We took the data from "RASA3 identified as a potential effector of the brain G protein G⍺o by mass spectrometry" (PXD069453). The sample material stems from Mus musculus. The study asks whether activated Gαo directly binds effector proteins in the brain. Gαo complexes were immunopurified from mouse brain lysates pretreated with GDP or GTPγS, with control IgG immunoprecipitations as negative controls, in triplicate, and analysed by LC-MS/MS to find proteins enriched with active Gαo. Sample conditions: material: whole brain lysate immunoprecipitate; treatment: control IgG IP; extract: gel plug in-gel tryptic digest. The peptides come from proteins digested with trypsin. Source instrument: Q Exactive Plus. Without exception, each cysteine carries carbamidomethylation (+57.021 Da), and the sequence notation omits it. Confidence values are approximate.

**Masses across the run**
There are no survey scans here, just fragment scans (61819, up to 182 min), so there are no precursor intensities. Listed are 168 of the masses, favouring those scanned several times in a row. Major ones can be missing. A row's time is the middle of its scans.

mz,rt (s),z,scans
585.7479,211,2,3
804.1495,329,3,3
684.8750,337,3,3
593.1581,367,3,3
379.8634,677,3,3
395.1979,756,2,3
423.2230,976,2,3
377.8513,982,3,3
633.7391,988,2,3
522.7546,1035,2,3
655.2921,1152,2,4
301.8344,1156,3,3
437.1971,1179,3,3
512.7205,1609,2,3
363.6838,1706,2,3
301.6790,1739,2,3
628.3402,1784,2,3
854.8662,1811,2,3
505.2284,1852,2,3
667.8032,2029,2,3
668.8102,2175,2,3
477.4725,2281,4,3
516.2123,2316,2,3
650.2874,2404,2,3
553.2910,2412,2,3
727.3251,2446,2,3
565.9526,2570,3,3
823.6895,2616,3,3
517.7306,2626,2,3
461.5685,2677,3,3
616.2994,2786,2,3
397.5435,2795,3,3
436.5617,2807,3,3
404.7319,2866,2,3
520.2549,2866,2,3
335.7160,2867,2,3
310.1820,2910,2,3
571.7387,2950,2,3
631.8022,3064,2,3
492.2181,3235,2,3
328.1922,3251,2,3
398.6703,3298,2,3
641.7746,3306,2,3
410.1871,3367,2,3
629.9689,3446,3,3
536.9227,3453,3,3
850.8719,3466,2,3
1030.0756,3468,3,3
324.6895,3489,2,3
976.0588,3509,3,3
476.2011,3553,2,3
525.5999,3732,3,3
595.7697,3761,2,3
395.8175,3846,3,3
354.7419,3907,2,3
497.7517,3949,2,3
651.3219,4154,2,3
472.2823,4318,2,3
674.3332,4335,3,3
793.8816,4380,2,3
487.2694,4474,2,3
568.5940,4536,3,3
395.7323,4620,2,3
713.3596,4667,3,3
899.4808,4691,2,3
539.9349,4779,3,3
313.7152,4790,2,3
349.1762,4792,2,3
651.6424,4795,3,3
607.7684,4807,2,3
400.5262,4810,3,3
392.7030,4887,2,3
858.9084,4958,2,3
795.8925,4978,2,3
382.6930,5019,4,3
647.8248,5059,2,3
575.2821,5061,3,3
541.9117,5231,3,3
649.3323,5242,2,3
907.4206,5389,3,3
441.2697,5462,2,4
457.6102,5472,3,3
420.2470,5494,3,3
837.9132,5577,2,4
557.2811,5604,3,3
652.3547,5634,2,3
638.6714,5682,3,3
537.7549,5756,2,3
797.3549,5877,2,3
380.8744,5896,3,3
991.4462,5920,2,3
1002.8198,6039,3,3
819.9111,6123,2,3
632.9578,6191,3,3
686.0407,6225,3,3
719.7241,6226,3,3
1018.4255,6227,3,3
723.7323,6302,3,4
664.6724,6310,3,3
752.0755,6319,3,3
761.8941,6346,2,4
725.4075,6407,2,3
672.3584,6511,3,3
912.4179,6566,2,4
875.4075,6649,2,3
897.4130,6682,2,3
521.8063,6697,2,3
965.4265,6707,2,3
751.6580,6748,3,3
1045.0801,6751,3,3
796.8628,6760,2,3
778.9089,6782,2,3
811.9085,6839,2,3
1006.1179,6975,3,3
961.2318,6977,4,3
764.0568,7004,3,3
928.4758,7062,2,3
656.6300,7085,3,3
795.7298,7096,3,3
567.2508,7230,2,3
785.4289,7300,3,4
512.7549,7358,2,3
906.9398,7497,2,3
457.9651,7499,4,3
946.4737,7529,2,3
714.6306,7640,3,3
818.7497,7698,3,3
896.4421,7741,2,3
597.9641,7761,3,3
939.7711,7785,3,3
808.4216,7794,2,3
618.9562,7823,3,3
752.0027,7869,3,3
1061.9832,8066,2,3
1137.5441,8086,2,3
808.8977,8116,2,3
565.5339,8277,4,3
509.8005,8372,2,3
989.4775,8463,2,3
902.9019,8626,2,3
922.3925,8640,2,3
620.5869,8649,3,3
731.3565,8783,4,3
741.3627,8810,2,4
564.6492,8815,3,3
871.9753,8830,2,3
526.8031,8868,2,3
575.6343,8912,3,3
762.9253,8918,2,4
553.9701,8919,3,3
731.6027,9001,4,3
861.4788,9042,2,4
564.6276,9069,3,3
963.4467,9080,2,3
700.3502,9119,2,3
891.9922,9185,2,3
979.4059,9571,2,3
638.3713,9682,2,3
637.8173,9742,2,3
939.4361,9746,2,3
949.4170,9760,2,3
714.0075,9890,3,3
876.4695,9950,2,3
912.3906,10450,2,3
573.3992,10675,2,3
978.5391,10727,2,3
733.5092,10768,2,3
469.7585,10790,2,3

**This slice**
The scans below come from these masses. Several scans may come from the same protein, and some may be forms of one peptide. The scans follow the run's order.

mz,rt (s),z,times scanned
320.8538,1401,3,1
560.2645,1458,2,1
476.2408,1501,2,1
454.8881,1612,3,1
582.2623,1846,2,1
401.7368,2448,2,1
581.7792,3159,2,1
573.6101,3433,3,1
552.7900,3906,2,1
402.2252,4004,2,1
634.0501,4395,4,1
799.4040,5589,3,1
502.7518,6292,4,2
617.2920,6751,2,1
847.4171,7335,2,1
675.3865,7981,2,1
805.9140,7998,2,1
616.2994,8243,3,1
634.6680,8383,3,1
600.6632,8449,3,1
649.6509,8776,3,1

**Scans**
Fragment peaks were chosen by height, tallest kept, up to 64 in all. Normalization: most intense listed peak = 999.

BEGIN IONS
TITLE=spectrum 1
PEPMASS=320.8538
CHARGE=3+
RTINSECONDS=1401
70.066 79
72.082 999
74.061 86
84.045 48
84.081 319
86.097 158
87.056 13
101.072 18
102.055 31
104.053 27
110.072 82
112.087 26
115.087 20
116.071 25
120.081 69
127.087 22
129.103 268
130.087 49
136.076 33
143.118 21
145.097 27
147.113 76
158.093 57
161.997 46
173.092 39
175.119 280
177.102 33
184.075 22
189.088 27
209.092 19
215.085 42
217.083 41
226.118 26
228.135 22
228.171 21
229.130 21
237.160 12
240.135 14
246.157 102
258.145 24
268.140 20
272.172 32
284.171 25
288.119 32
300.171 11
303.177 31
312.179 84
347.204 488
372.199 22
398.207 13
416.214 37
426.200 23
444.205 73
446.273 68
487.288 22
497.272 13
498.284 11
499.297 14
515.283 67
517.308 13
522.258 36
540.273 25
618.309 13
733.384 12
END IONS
Match: VKSEAVTAR
Posterior probability: 98%
From: C-Jun-amino-terminal kinase-interacting protein 3 (Mapk8ip3, Q9ESN9)
Assignments:
  72.082 Imm-V
  347.204 y3
  84.081 Imm-K-17
  175.119 y1
  246.157 y2
  74.061 Imm-T
  446.273 y4
  515.283 b5
  158.093 y1-17
  84.045 Imm-E-18
  217.083 SE internal
  173.092 TA internal
  416.214 KSEA internal
  288.119 SEA internal
  102.055 Imm-E
  189.088 SE-28 internal
  145.097 TA-28 internal
  112.087 Imm-R-17
  258.145 b5^2
  487.288 a5
  228.171 b2
  229.130 y2-17
  499.297 y5-18
  517.308 y5
  497.272 b5-18
  733.384 y7

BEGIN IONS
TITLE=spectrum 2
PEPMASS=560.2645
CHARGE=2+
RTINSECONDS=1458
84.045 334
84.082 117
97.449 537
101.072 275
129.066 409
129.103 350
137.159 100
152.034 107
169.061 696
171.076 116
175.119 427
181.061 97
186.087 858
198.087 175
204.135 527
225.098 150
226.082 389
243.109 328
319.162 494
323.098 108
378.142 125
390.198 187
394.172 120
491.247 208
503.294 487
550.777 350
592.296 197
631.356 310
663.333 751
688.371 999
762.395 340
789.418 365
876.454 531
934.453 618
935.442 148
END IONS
Match: GQGDVATTAN(+0.98)GK
Posterior probability: 99%
From: C-Jun-amino-terminal kinase-interacting protein 3 (Mapk8ip3, Q9ESN9)
Assignments:
  186.087 b2
  663.333 y7
  169.061 b2-17
  934.453 y10
  204.135 y2
  319.162 y3
  226.082 b3-17
  129.103 y1-18
  762.395 y8
  84.045 Imm-Q-17
  243.109 b3
  101.072 Imm-Q
  491.247 y5
  592.296 y6
  390.198 y4
  225.098 b3-18
  84.082 Imm-K-17

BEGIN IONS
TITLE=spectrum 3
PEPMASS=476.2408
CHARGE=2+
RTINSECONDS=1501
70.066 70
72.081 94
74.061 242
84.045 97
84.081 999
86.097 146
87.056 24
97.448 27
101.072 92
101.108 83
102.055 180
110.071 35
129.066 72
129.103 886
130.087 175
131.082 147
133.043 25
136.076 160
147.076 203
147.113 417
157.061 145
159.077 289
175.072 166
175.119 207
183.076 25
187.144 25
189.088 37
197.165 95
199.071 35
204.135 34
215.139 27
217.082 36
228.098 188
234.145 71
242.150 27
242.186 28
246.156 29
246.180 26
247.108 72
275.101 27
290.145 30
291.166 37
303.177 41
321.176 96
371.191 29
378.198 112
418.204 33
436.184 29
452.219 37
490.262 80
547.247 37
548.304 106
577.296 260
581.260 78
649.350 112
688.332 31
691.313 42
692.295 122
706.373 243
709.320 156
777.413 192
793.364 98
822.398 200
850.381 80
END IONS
Match: SSAGTGLSSGK
Posterior probability: 99%
From: Cryptochrome-1 (Cry1, P97784)
Assignments:
  84.081 Imm-K-17
  129.103 y1-18
  147.113 y1
  706.373 y8
  74.061 Imm-T
  147.076 a2
  777.413 y9
  228.098 b3-18
  130.087 y1-17
  175.072 b2
  86.097 Imm-L/I
  157.061 b2-18
  378.198 y4
  649.350 y7
  548.304 y6
  101.108 Imm-K
  291.166 y3
  204.135 y2

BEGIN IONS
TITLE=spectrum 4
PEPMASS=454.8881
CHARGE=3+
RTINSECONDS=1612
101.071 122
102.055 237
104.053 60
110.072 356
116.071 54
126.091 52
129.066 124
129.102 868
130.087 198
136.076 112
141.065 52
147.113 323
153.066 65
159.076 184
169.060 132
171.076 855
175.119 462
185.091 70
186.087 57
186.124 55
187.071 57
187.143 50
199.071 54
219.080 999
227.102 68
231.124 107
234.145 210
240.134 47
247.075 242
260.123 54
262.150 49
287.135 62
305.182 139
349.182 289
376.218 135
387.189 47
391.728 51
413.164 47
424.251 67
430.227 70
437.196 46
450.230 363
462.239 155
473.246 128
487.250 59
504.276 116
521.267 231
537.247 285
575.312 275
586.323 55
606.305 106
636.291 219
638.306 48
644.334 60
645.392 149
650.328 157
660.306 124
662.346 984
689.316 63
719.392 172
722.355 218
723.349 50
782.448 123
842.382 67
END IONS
Match: AKETPEADATSSR
Posterior probability: 99%
From: C-Jun-amino-terminal kinase-interacting protein 3 (Mapk8ip3, Q9ESN9)
Assignments:
  175.119 y1
  450.230 y4
  349.182 y3
  102.055 Imm-E
  521.267 y5
  636.291 y6
  430.227 b4
  842.382 b8
  689.316 y7-18
  262.150 y2
  638.306 b6-18

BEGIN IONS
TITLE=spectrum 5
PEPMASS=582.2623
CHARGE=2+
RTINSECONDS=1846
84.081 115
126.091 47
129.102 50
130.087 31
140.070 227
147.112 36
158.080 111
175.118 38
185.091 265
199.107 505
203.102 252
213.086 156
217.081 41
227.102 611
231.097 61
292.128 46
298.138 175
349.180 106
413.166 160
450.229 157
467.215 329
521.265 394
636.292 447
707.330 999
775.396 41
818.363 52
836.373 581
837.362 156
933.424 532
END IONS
Relative to scan 4, the neutral mass is about 199.13 Da lighter. Recurring here: scan 4's y1, y3, y4, y5 and y6. Shifted by that mass: that scan's b4 to 231.097 (b2 here).
Match: ETPEADATSSR
Posterior probability: 99%
From: C-Jun-amino-terminal kinase-interacting protein 3 (Mapk8ip3, Q9ESN9)
Assignments:
  707.330 y7
  227.102 PE internal
  836.373 y8
  933.424 y9
  199.107 TP internal
  636.292 y6
  521.265 y5
  467.215 y9^2
  203.102 a2
  298.138 PEA internal
  413.166 PEAD internal
  450.229 y4
  213.086 b2-18
  349.180 y3
  231.097 b2
  818.363 y8-18
  175.118 y1

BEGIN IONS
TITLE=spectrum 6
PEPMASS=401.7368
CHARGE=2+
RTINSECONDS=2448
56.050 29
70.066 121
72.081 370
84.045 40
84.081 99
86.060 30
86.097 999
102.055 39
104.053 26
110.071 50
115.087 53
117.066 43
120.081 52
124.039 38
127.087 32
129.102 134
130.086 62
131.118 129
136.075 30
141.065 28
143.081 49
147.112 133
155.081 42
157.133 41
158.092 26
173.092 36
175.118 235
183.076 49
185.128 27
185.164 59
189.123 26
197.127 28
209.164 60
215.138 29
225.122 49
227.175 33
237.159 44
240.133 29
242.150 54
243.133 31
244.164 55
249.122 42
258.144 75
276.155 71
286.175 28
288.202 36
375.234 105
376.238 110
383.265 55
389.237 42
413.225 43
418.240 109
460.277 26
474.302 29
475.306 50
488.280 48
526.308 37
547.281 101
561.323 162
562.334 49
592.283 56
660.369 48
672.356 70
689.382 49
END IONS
Match: LQTAIEK
Posterior probability: 98%
From: Protein PALS2 (Pals2, Q9JLB0) (or a close relative)
Assignments:
  86.097 Imm-L/I
  561.323 y5
  129.102 y1-18
  147.112 y1
  84.081 Imm-K-17
  258.144 y2-18
  276.155 y2
  672.356 y6-17
  130.086 y1-17
  242.150 b2
  225.122 b2-17
  689.382 y6
  389.237 y3
  84.045 Imm-E-18
  102.055 Imm-E
  286.175 TAI internal
  460.277 y4

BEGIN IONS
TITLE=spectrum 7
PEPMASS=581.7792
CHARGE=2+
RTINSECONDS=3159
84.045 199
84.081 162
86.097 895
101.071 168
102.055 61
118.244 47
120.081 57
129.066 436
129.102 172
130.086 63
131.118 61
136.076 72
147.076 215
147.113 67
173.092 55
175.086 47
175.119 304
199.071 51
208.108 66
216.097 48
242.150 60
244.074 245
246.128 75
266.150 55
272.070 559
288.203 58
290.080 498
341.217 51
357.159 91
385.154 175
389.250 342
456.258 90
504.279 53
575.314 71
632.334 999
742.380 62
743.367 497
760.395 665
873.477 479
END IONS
Match: ECIQGADTIR
Posterior probability: 99%
From: Cryptochrome-1 (Cry1, P97784)
Assignments:
  632.334 y6
  86.097 Imm-L/I
  760.395 y7
  272.070 b2-18
  290.080 b2
  743.367 y7-17
  873.477 y8
  129.066 GA internal
  389.250 y3
  175.119 y1
  84.045 Imm-E-18
  385.154 b3-18
  101.071 Imm-Q
  575.314 y5
  742.380 y7-18
  102.055 a1
  242.150 IQ internal
  288.203 y2
  504.279 y4

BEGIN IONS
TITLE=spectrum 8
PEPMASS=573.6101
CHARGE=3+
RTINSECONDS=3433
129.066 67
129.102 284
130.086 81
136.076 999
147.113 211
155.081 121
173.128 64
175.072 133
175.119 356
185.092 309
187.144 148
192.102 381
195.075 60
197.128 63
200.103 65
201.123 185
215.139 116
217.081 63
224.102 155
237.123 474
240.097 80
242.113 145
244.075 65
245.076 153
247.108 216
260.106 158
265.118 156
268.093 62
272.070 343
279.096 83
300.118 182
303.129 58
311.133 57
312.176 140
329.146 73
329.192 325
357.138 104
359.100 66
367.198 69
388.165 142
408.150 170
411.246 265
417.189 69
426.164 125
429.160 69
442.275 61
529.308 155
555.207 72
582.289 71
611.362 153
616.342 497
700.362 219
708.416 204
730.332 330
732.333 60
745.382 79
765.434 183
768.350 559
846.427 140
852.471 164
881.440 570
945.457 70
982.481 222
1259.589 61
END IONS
Match: MQQVGGSGQTESSLPGR
Posterior probability: 99%
From: C-Jun-amino-terminal kinase-interacting protein 3 (Mapk8ip3, Q9ESN9)
Assignments:
  616.342 y6
  175.119 y1
  329.192 y3
  260.106 b2
  529.308 y5
  388.165 b3
  846.427 y8
  745.382 y7
  442.275 y4

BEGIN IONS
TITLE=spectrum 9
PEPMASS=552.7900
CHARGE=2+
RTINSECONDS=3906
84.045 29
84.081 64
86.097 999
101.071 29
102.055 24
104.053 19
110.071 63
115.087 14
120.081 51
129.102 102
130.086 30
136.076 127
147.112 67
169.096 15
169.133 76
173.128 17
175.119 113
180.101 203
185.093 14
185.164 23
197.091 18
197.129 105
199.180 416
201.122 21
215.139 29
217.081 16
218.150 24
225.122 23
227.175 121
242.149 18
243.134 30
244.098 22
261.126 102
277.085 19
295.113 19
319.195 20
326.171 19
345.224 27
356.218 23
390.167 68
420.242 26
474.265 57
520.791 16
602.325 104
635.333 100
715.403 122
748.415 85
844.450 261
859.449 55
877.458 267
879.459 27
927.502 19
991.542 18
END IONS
Match: LM(+15.99)ELQEAVR
Posterior probability: 99%
From: C-Jun-amino-terminal kinase-interacting protein 3 (Mapk8ip3, Q9ESN9) (or a close relative)
Assignments:
  86.097 Imm-L/I
  844.450 y7
  715.403 y6
  175.119 y1
  197.129 b2-64
  602.325 y5
  261.126 b2
  390.167 b3
  474.265 y4
  243.134 EL internal
  215.139 EL-28 internal
  101.071 Imm-Q
  84.045 Imm-E-18
  345.224 y3
  102.055 Imm-E
  225.122 EL-18 internal
  277.085 M(+15.99)E internal
  326.171 b3-64
  104.053 Imm-M
  242.149 LQ internal
  520.791 precursor-64^2

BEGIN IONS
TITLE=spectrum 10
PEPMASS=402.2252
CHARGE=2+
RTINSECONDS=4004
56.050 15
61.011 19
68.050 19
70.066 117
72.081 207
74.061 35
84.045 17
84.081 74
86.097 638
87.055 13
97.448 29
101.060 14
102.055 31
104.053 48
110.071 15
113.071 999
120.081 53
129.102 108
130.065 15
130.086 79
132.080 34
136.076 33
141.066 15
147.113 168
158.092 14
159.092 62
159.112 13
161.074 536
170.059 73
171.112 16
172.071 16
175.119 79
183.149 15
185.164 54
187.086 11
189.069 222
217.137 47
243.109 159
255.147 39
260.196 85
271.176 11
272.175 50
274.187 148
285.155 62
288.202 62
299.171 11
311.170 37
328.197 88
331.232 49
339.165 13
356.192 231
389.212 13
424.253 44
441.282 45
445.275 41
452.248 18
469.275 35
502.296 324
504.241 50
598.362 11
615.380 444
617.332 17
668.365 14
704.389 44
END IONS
Match: GMLGNAIK
Posterior probability: 99%
From: Phospholipid hydroperoxide glutathione peroxidase GPX4 (Gpx4, O70325)
Assignments:
  86.097 Imm-L/I
  161.074 a2
  615.380 y6
  502.296 y5
  356.192 LGNA internal
  189.069 b2
  147.113 y1
  243.109 GNA internal
  129.102 y1-18
  260.196 y2
  130.086 y1-17
  84.081 Imm-K-17
  285.155 LGN internal
  331.232 y3
  104.053 Imm-M
  445.275 y4
  171.112 LG internal
  172.071 GN internal
  87.055 Imm-N
  299.171 NAI internal

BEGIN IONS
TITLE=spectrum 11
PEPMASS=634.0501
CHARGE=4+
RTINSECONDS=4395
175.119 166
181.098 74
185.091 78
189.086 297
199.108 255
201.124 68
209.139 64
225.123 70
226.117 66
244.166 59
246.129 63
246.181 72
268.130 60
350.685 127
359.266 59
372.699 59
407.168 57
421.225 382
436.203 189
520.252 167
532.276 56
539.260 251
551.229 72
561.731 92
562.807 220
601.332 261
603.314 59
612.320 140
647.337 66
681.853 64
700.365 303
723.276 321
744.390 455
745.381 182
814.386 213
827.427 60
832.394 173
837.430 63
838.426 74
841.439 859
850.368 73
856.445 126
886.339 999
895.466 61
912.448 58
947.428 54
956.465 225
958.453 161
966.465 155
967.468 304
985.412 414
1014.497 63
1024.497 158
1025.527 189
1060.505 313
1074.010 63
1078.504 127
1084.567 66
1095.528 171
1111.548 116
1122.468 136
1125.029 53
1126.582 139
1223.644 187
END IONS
Match: TSPTSGEGTRPGGIIHVYGDDSSDK
Posterior probability: 90%
From: C-Jun-amino-terminal kinase-interacting protein 3 (Mapk8ip3, Q9ESN9)
Assignments:
  886.339 y8
  985.412 y9
  723.276 y7
  189.086 b2
  436.203 y4
  1122.468 y10
  551.229 y5
  1074.010 y21^2
  268.130 b3-18

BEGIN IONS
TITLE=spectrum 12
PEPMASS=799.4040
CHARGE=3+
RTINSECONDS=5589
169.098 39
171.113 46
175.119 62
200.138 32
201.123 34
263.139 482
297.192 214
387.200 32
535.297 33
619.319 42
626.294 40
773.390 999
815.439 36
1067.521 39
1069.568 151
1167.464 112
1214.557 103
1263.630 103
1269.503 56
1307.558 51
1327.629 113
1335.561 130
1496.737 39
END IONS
Match: GLYDGPVHEVM(+15.99)LPAKPGSGTQAR
Posterior probability: 90%
From: Dihydropyrimidinase-related protein 4 (Dpysl4, O35098)
Assignments:
  773.390 y8
  297.192 PAK internal
  1069.568 y11
  1327.629 b12
  1214.557 b11
  175.119 y1
  171.113 b2
  619.319 y6
  169.098 PA internal
  1067.521 b10
  535.297 y11^2
  387.200 y8^2
  200.138 AK internal

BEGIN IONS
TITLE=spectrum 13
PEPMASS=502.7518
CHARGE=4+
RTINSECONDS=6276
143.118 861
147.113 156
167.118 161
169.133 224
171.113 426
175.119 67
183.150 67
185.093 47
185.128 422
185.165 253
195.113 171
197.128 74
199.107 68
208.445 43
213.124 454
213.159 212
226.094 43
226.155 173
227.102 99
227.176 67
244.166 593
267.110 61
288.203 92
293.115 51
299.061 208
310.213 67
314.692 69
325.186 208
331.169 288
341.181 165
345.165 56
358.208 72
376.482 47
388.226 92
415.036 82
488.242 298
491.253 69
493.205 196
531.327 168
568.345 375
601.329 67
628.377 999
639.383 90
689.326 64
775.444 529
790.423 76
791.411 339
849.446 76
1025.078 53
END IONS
Match: ILM(+15.99)DRTQTCTGSSLSPPK
Posterior probability: 90%
From: E3 ubiquitin-protein ligase TRIM8 (Trim8, Q99PJ2)
Assignments:
  628.377 y6
  244.166 y2
  171.113 y3^2
  488.242 b8^2
  226.155 y2-18
  147.113 y1
  358.208 y7^2
  314.692 y6^2
  227.176 b2
  310.213 b3-64

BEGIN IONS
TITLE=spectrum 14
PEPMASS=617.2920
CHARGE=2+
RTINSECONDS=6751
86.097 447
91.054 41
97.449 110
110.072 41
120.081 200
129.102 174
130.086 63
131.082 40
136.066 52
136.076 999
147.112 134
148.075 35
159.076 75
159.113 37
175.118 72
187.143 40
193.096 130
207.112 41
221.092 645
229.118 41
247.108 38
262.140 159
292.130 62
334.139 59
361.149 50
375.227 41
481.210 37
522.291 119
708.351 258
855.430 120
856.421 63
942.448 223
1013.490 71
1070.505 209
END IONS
Match: YGASFGEFIDK
Posterior probability: 99%
From: ATP synthase peripheral stalk subunit b, mitochondrial (Atp5pb, Q9CQQ7)
Assignments:
  136.076 Imm-Y
  221.092 b2
  86.097 Imm-L/I
  708.351 y6
  942.448 y8
  1070.505 y10
  120.081 Imm-F
  129.102 y1-18
  262.140 y2
  147.112 y1
  193.096 a2
  855.430 y7
  522.291 y4
  159.076 AS internal
  1013.490 y9
  130.086 y1-17
  292.130 b3
  334.139 FGE internal
  361.149 b4-18
  375.227 y3
  229.118 ID internal
  131.082 AS-28 internal
  481.210 FGEF internal

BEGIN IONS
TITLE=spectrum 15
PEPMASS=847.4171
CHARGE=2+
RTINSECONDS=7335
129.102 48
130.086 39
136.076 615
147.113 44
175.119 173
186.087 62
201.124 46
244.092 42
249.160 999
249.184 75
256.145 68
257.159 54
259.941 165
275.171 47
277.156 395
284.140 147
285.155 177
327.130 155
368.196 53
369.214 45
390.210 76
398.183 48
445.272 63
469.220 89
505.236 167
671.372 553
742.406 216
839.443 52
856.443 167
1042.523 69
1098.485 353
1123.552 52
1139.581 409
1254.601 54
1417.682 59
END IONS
Match: YIYDPWNAPEGIQK
Posterior probability: 99%
From: Cryptochrome-1 (Cry1, P97784)
Assignments:
  249.160 a2
  136.076 Imm-Y
  671.372 y6
  1139.581 y10
  277.156 b2
  742.406 y7
  856.443 y8
  284.140 PW internal
  469.220 PWNA internal
  1042.523 y9
  256.145 PW-28 internal
  445.272 y4
  186.087 NA internal
  1417.682 y12
  1254.601 y11
  257.159 y2-18
  398.183 PWN internal
  129.102 y1-18
  275.171 y2
  147.113 y1
  130.086 y1-17

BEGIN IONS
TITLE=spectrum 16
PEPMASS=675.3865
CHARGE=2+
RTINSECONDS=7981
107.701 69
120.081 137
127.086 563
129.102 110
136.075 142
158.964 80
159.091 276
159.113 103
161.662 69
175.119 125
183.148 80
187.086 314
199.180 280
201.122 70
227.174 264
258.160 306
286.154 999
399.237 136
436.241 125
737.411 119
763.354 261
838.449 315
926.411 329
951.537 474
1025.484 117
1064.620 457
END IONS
Match: VWILTSTLTTSK
Posterior probability: 90%
From: C-Jun-amino-terminal kinase-interacting protein 3 (Mapk8ip3, Q9ESN9)
Assignments:
  286.154 b2
  951.537 y9
  1064.620 y10
  838.449 y8
  258.160 a2
  199.180 IL-28 internal
  159.091 Imm-W
  227.174 IL internal
  399.237 b3
  436.241 y4
  737.411 y7
  129.102 y1-18

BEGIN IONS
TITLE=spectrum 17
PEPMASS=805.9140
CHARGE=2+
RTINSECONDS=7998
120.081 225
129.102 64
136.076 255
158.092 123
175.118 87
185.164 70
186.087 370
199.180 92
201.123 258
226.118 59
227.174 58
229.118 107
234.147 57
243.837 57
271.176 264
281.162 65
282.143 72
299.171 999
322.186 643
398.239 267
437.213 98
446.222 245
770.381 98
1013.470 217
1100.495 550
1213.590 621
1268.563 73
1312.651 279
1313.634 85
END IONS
Match: NALVLSGGEGYIDFR
Posterior probability: 99%
From: C-Jun-amino-terminal kinase-interacting protein 3 (Mapk8ip3, Q9ESN9)
Assignments:
  299.171 b3
  322.186 y2
  1213.590 y11
  1100.495 y10
  186.087 b2
  1312.651 y12
  398.239 b4
  271.176 a3
  201.123 LS internal
  136.076 Imm-Y
  120.081 Imm-F
  1013.470 y9
  158.092 a2
  229.118 ID internal
  770.381 y6
  437.213 y3
  175.118 y1
  282.143 b3-17
  281.162 b3-18

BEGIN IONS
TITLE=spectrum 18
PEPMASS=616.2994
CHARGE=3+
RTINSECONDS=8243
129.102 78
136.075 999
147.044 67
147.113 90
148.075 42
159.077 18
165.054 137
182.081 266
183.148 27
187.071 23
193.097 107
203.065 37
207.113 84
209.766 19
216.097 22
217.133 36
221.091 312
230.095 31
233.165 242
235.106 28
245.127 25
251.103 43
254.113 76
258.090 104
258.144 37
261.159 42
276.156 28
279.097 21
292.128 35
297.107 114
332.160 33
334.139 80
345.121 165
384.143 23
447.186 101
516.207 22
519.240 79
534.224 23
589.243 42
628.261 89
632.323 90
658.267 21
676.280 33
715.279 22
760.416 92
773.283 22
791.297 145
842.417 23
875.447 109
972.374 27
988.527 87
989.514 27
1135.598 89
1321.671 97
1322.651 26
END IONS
Relative to scan 14, the neutral mass is about 613.31 Da heavier. Shared peaks include that scan's b2, b3 and y1. Shifted by that mass: scan 14's y2 to 875.447 (y7 here), y3 to 988.527 (y8 here), y4 to 1135.598 (y9 here), y6 to 1321.671 (y11 here).
Match: YGASFGEFIDKLNEEK
Posterior probability: 99%
From: ATP synthase peripheral stalk subunit b, mitochondrial (Atp5pb, Q9CQQ7)
Assignments:
  136.075 Imm-Y
  221.091 b2
  233.165 FI-28 internal
  875.447 y7
  193.097 a2
  1321.671 y11
  760.416 y6
  632.323 y5
  147.113 y1
  1135.598 y9
  988.527 y8
  207.113 SF-28 internal
  334.139 FGE internal
  519.240 y4
  129.102 y1-18
  261.159 FI internal
  258.144 y2-18
  292.128 b3
  276.156 y2
  235.106 SF internal
  187.071 GE internal
  842.417 y15^2
  216.097 GAS internal
  159.077 AS internal

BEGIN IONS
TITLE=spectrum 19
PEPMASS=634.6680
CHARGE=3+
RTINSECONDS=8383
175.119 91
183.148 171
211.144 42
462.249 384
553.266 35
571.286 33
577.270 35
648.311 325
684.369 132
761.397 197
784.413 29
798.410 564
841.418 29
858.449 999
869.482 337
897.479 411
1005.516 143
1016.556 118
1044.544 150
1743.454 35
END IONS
Match: ERPTSLNVFPLADGMVR
Posterior probability: 99%
From: C-Jun-amino-terminal kinase-interacting protein 3 (Mapk8ip3, Q9ESN9)
Assignments:
  858.449 y8
  798.410 b7
  897.479 b8
  462.249 y4
  869.482 a8
  648.311 y6
  761.397 y7
  183.148 PL-28 internal
  1044.544 b9
  1005.516 y9
  684.369 b6
  1016.556 a9
  175.119 y1
  211.144 PL internal
  553.266 b5-18
  577.270 y5
  571.286 b5
  841.418 y8-17

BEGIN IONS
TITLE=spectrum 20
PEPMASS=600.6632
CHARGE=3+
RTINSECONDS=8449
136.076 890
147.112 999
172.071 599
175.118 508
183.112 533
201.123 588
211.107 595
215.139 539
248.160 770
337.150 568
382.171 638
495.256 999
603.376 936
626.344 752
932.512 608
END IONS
Match: EVGNLLLENSQLLETK
Posterior probability: 90%
From: C-Jun-amino-terminal kinase-interacting protein 3 (Mapk8ip3, Q9ESN9)
Assignments:
  147.112 y1
  495.256 b5-18
  603.376 y5
  248.160 y2
  626.344 b6
  382.171 b4-18
  932.512 y8
  172.071 GN internal
  211.107 b2-18
  201.123 a2

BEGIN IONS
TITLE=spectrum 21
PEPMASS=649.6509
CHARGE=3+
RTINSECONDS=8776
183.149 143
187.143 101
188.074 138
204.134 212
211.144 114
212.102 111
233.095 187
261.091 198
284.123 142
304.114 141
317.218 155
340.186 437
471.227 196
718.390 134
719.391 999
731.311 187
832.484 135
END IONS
Match: MEPLEMPADTITSDVIGK
Posterior probability: 90%
From: Cryptochrome-1 (Cry1, P97784)
Assignments:
  719.391 y7
  340.186 EPL internal
  204.134 y2
  261.091 b2
  471.227 b4
  233.095 a2
  731.311 b6
  317.218 y3
  183.149 PL-28 internal
  284.123 PAD internal
  304.114 TSD internal
  832.484 y8
  211.144 PL internal

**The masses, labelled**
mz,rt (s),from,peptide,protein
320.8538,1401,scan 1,VKSEAVTAR,Mapk8ip3
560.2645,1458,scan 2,GQGDVATTAN(+0.98)GK,Mapk8ip3
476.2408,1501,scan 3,SSAGTGLSSGK,Cry1
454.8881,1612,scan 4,AKETPEADATSSR,Mapk8ip3
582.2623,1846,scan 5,ETPEADATSSR,Mapk8ip3
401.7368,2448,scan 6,LQTAIEK,Pals2 (or a close relative)
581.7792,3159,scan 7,ECIQGADTIR,Cry1
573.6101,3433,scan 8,MQQVGGSGQTESSLPGR,Mapk8ip3
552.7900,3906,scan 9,LM(+15.99)ELQEAVR,Mapk8ip3 (or a close relative)
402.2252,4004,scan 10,GMLGNAIK,Gpx4
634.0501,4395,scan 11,TSPTSGEGTRPGGIIHVYGDDSSDK,Mapk8ip3
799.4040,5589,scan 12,GLYDGPVHEVM(+15.99)LPAKPGSGTQAR,Dpysl4
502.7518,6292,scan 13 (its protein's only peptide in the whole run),ILM(+15.99)DRTQTCTGSSLSPPK,Trim8 (rests on one peptide)
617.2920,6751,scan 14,YGASFGEFIDK,Atp5pb
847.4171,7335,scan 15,YIYDPWNAPEGIQK,Cry1
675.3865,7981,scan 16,VWILTSTLTTSK,Mapk8ip3
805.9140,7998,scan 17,NALVLSGGEGYIDFR,Mapk8ip3
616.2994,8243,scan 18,YGASFGEFIDKLNEEK,Atp5pb
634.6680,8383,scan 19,ERPTSLNVFPLADGMVR,Mapk8ip3
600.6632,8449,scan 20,EVGNLLLENSQLLETK,Mapk8ip3
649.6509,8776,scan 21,MEPLEMPADTITSDVIGK,Cry1

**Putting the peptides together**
- Scans 1, 2, 4, 5, 8, 9, 11, 16, 17, 19 and 20: 11 peptides of C-Jun-amino-terminal kinase-interacting protein 3 (Mapk8ip3, Q9ESN9). These scans cover residues 184-200, 204-220, 420-435, 487-495, 543-551, 761-785, 875-886, 1191-1215 and 1282-1296 of its 1337 residues. 1 of the peptides could also come from a close relative.
- Scans 3, 7, 15 and 21: 4 peptides of Cryptochrome-1 (Cry1, P97784). These scans cover residues 23-32, 160-177, 443-456 and 575-585 of its 606 residues.
- Scans 14 and 18: 2 peptides of ATP synthase peripheral stalk subunit b, mitochondrial (Atp5pb, Q9CQQ7). These scans cover residues 116-131 of its 256 residues.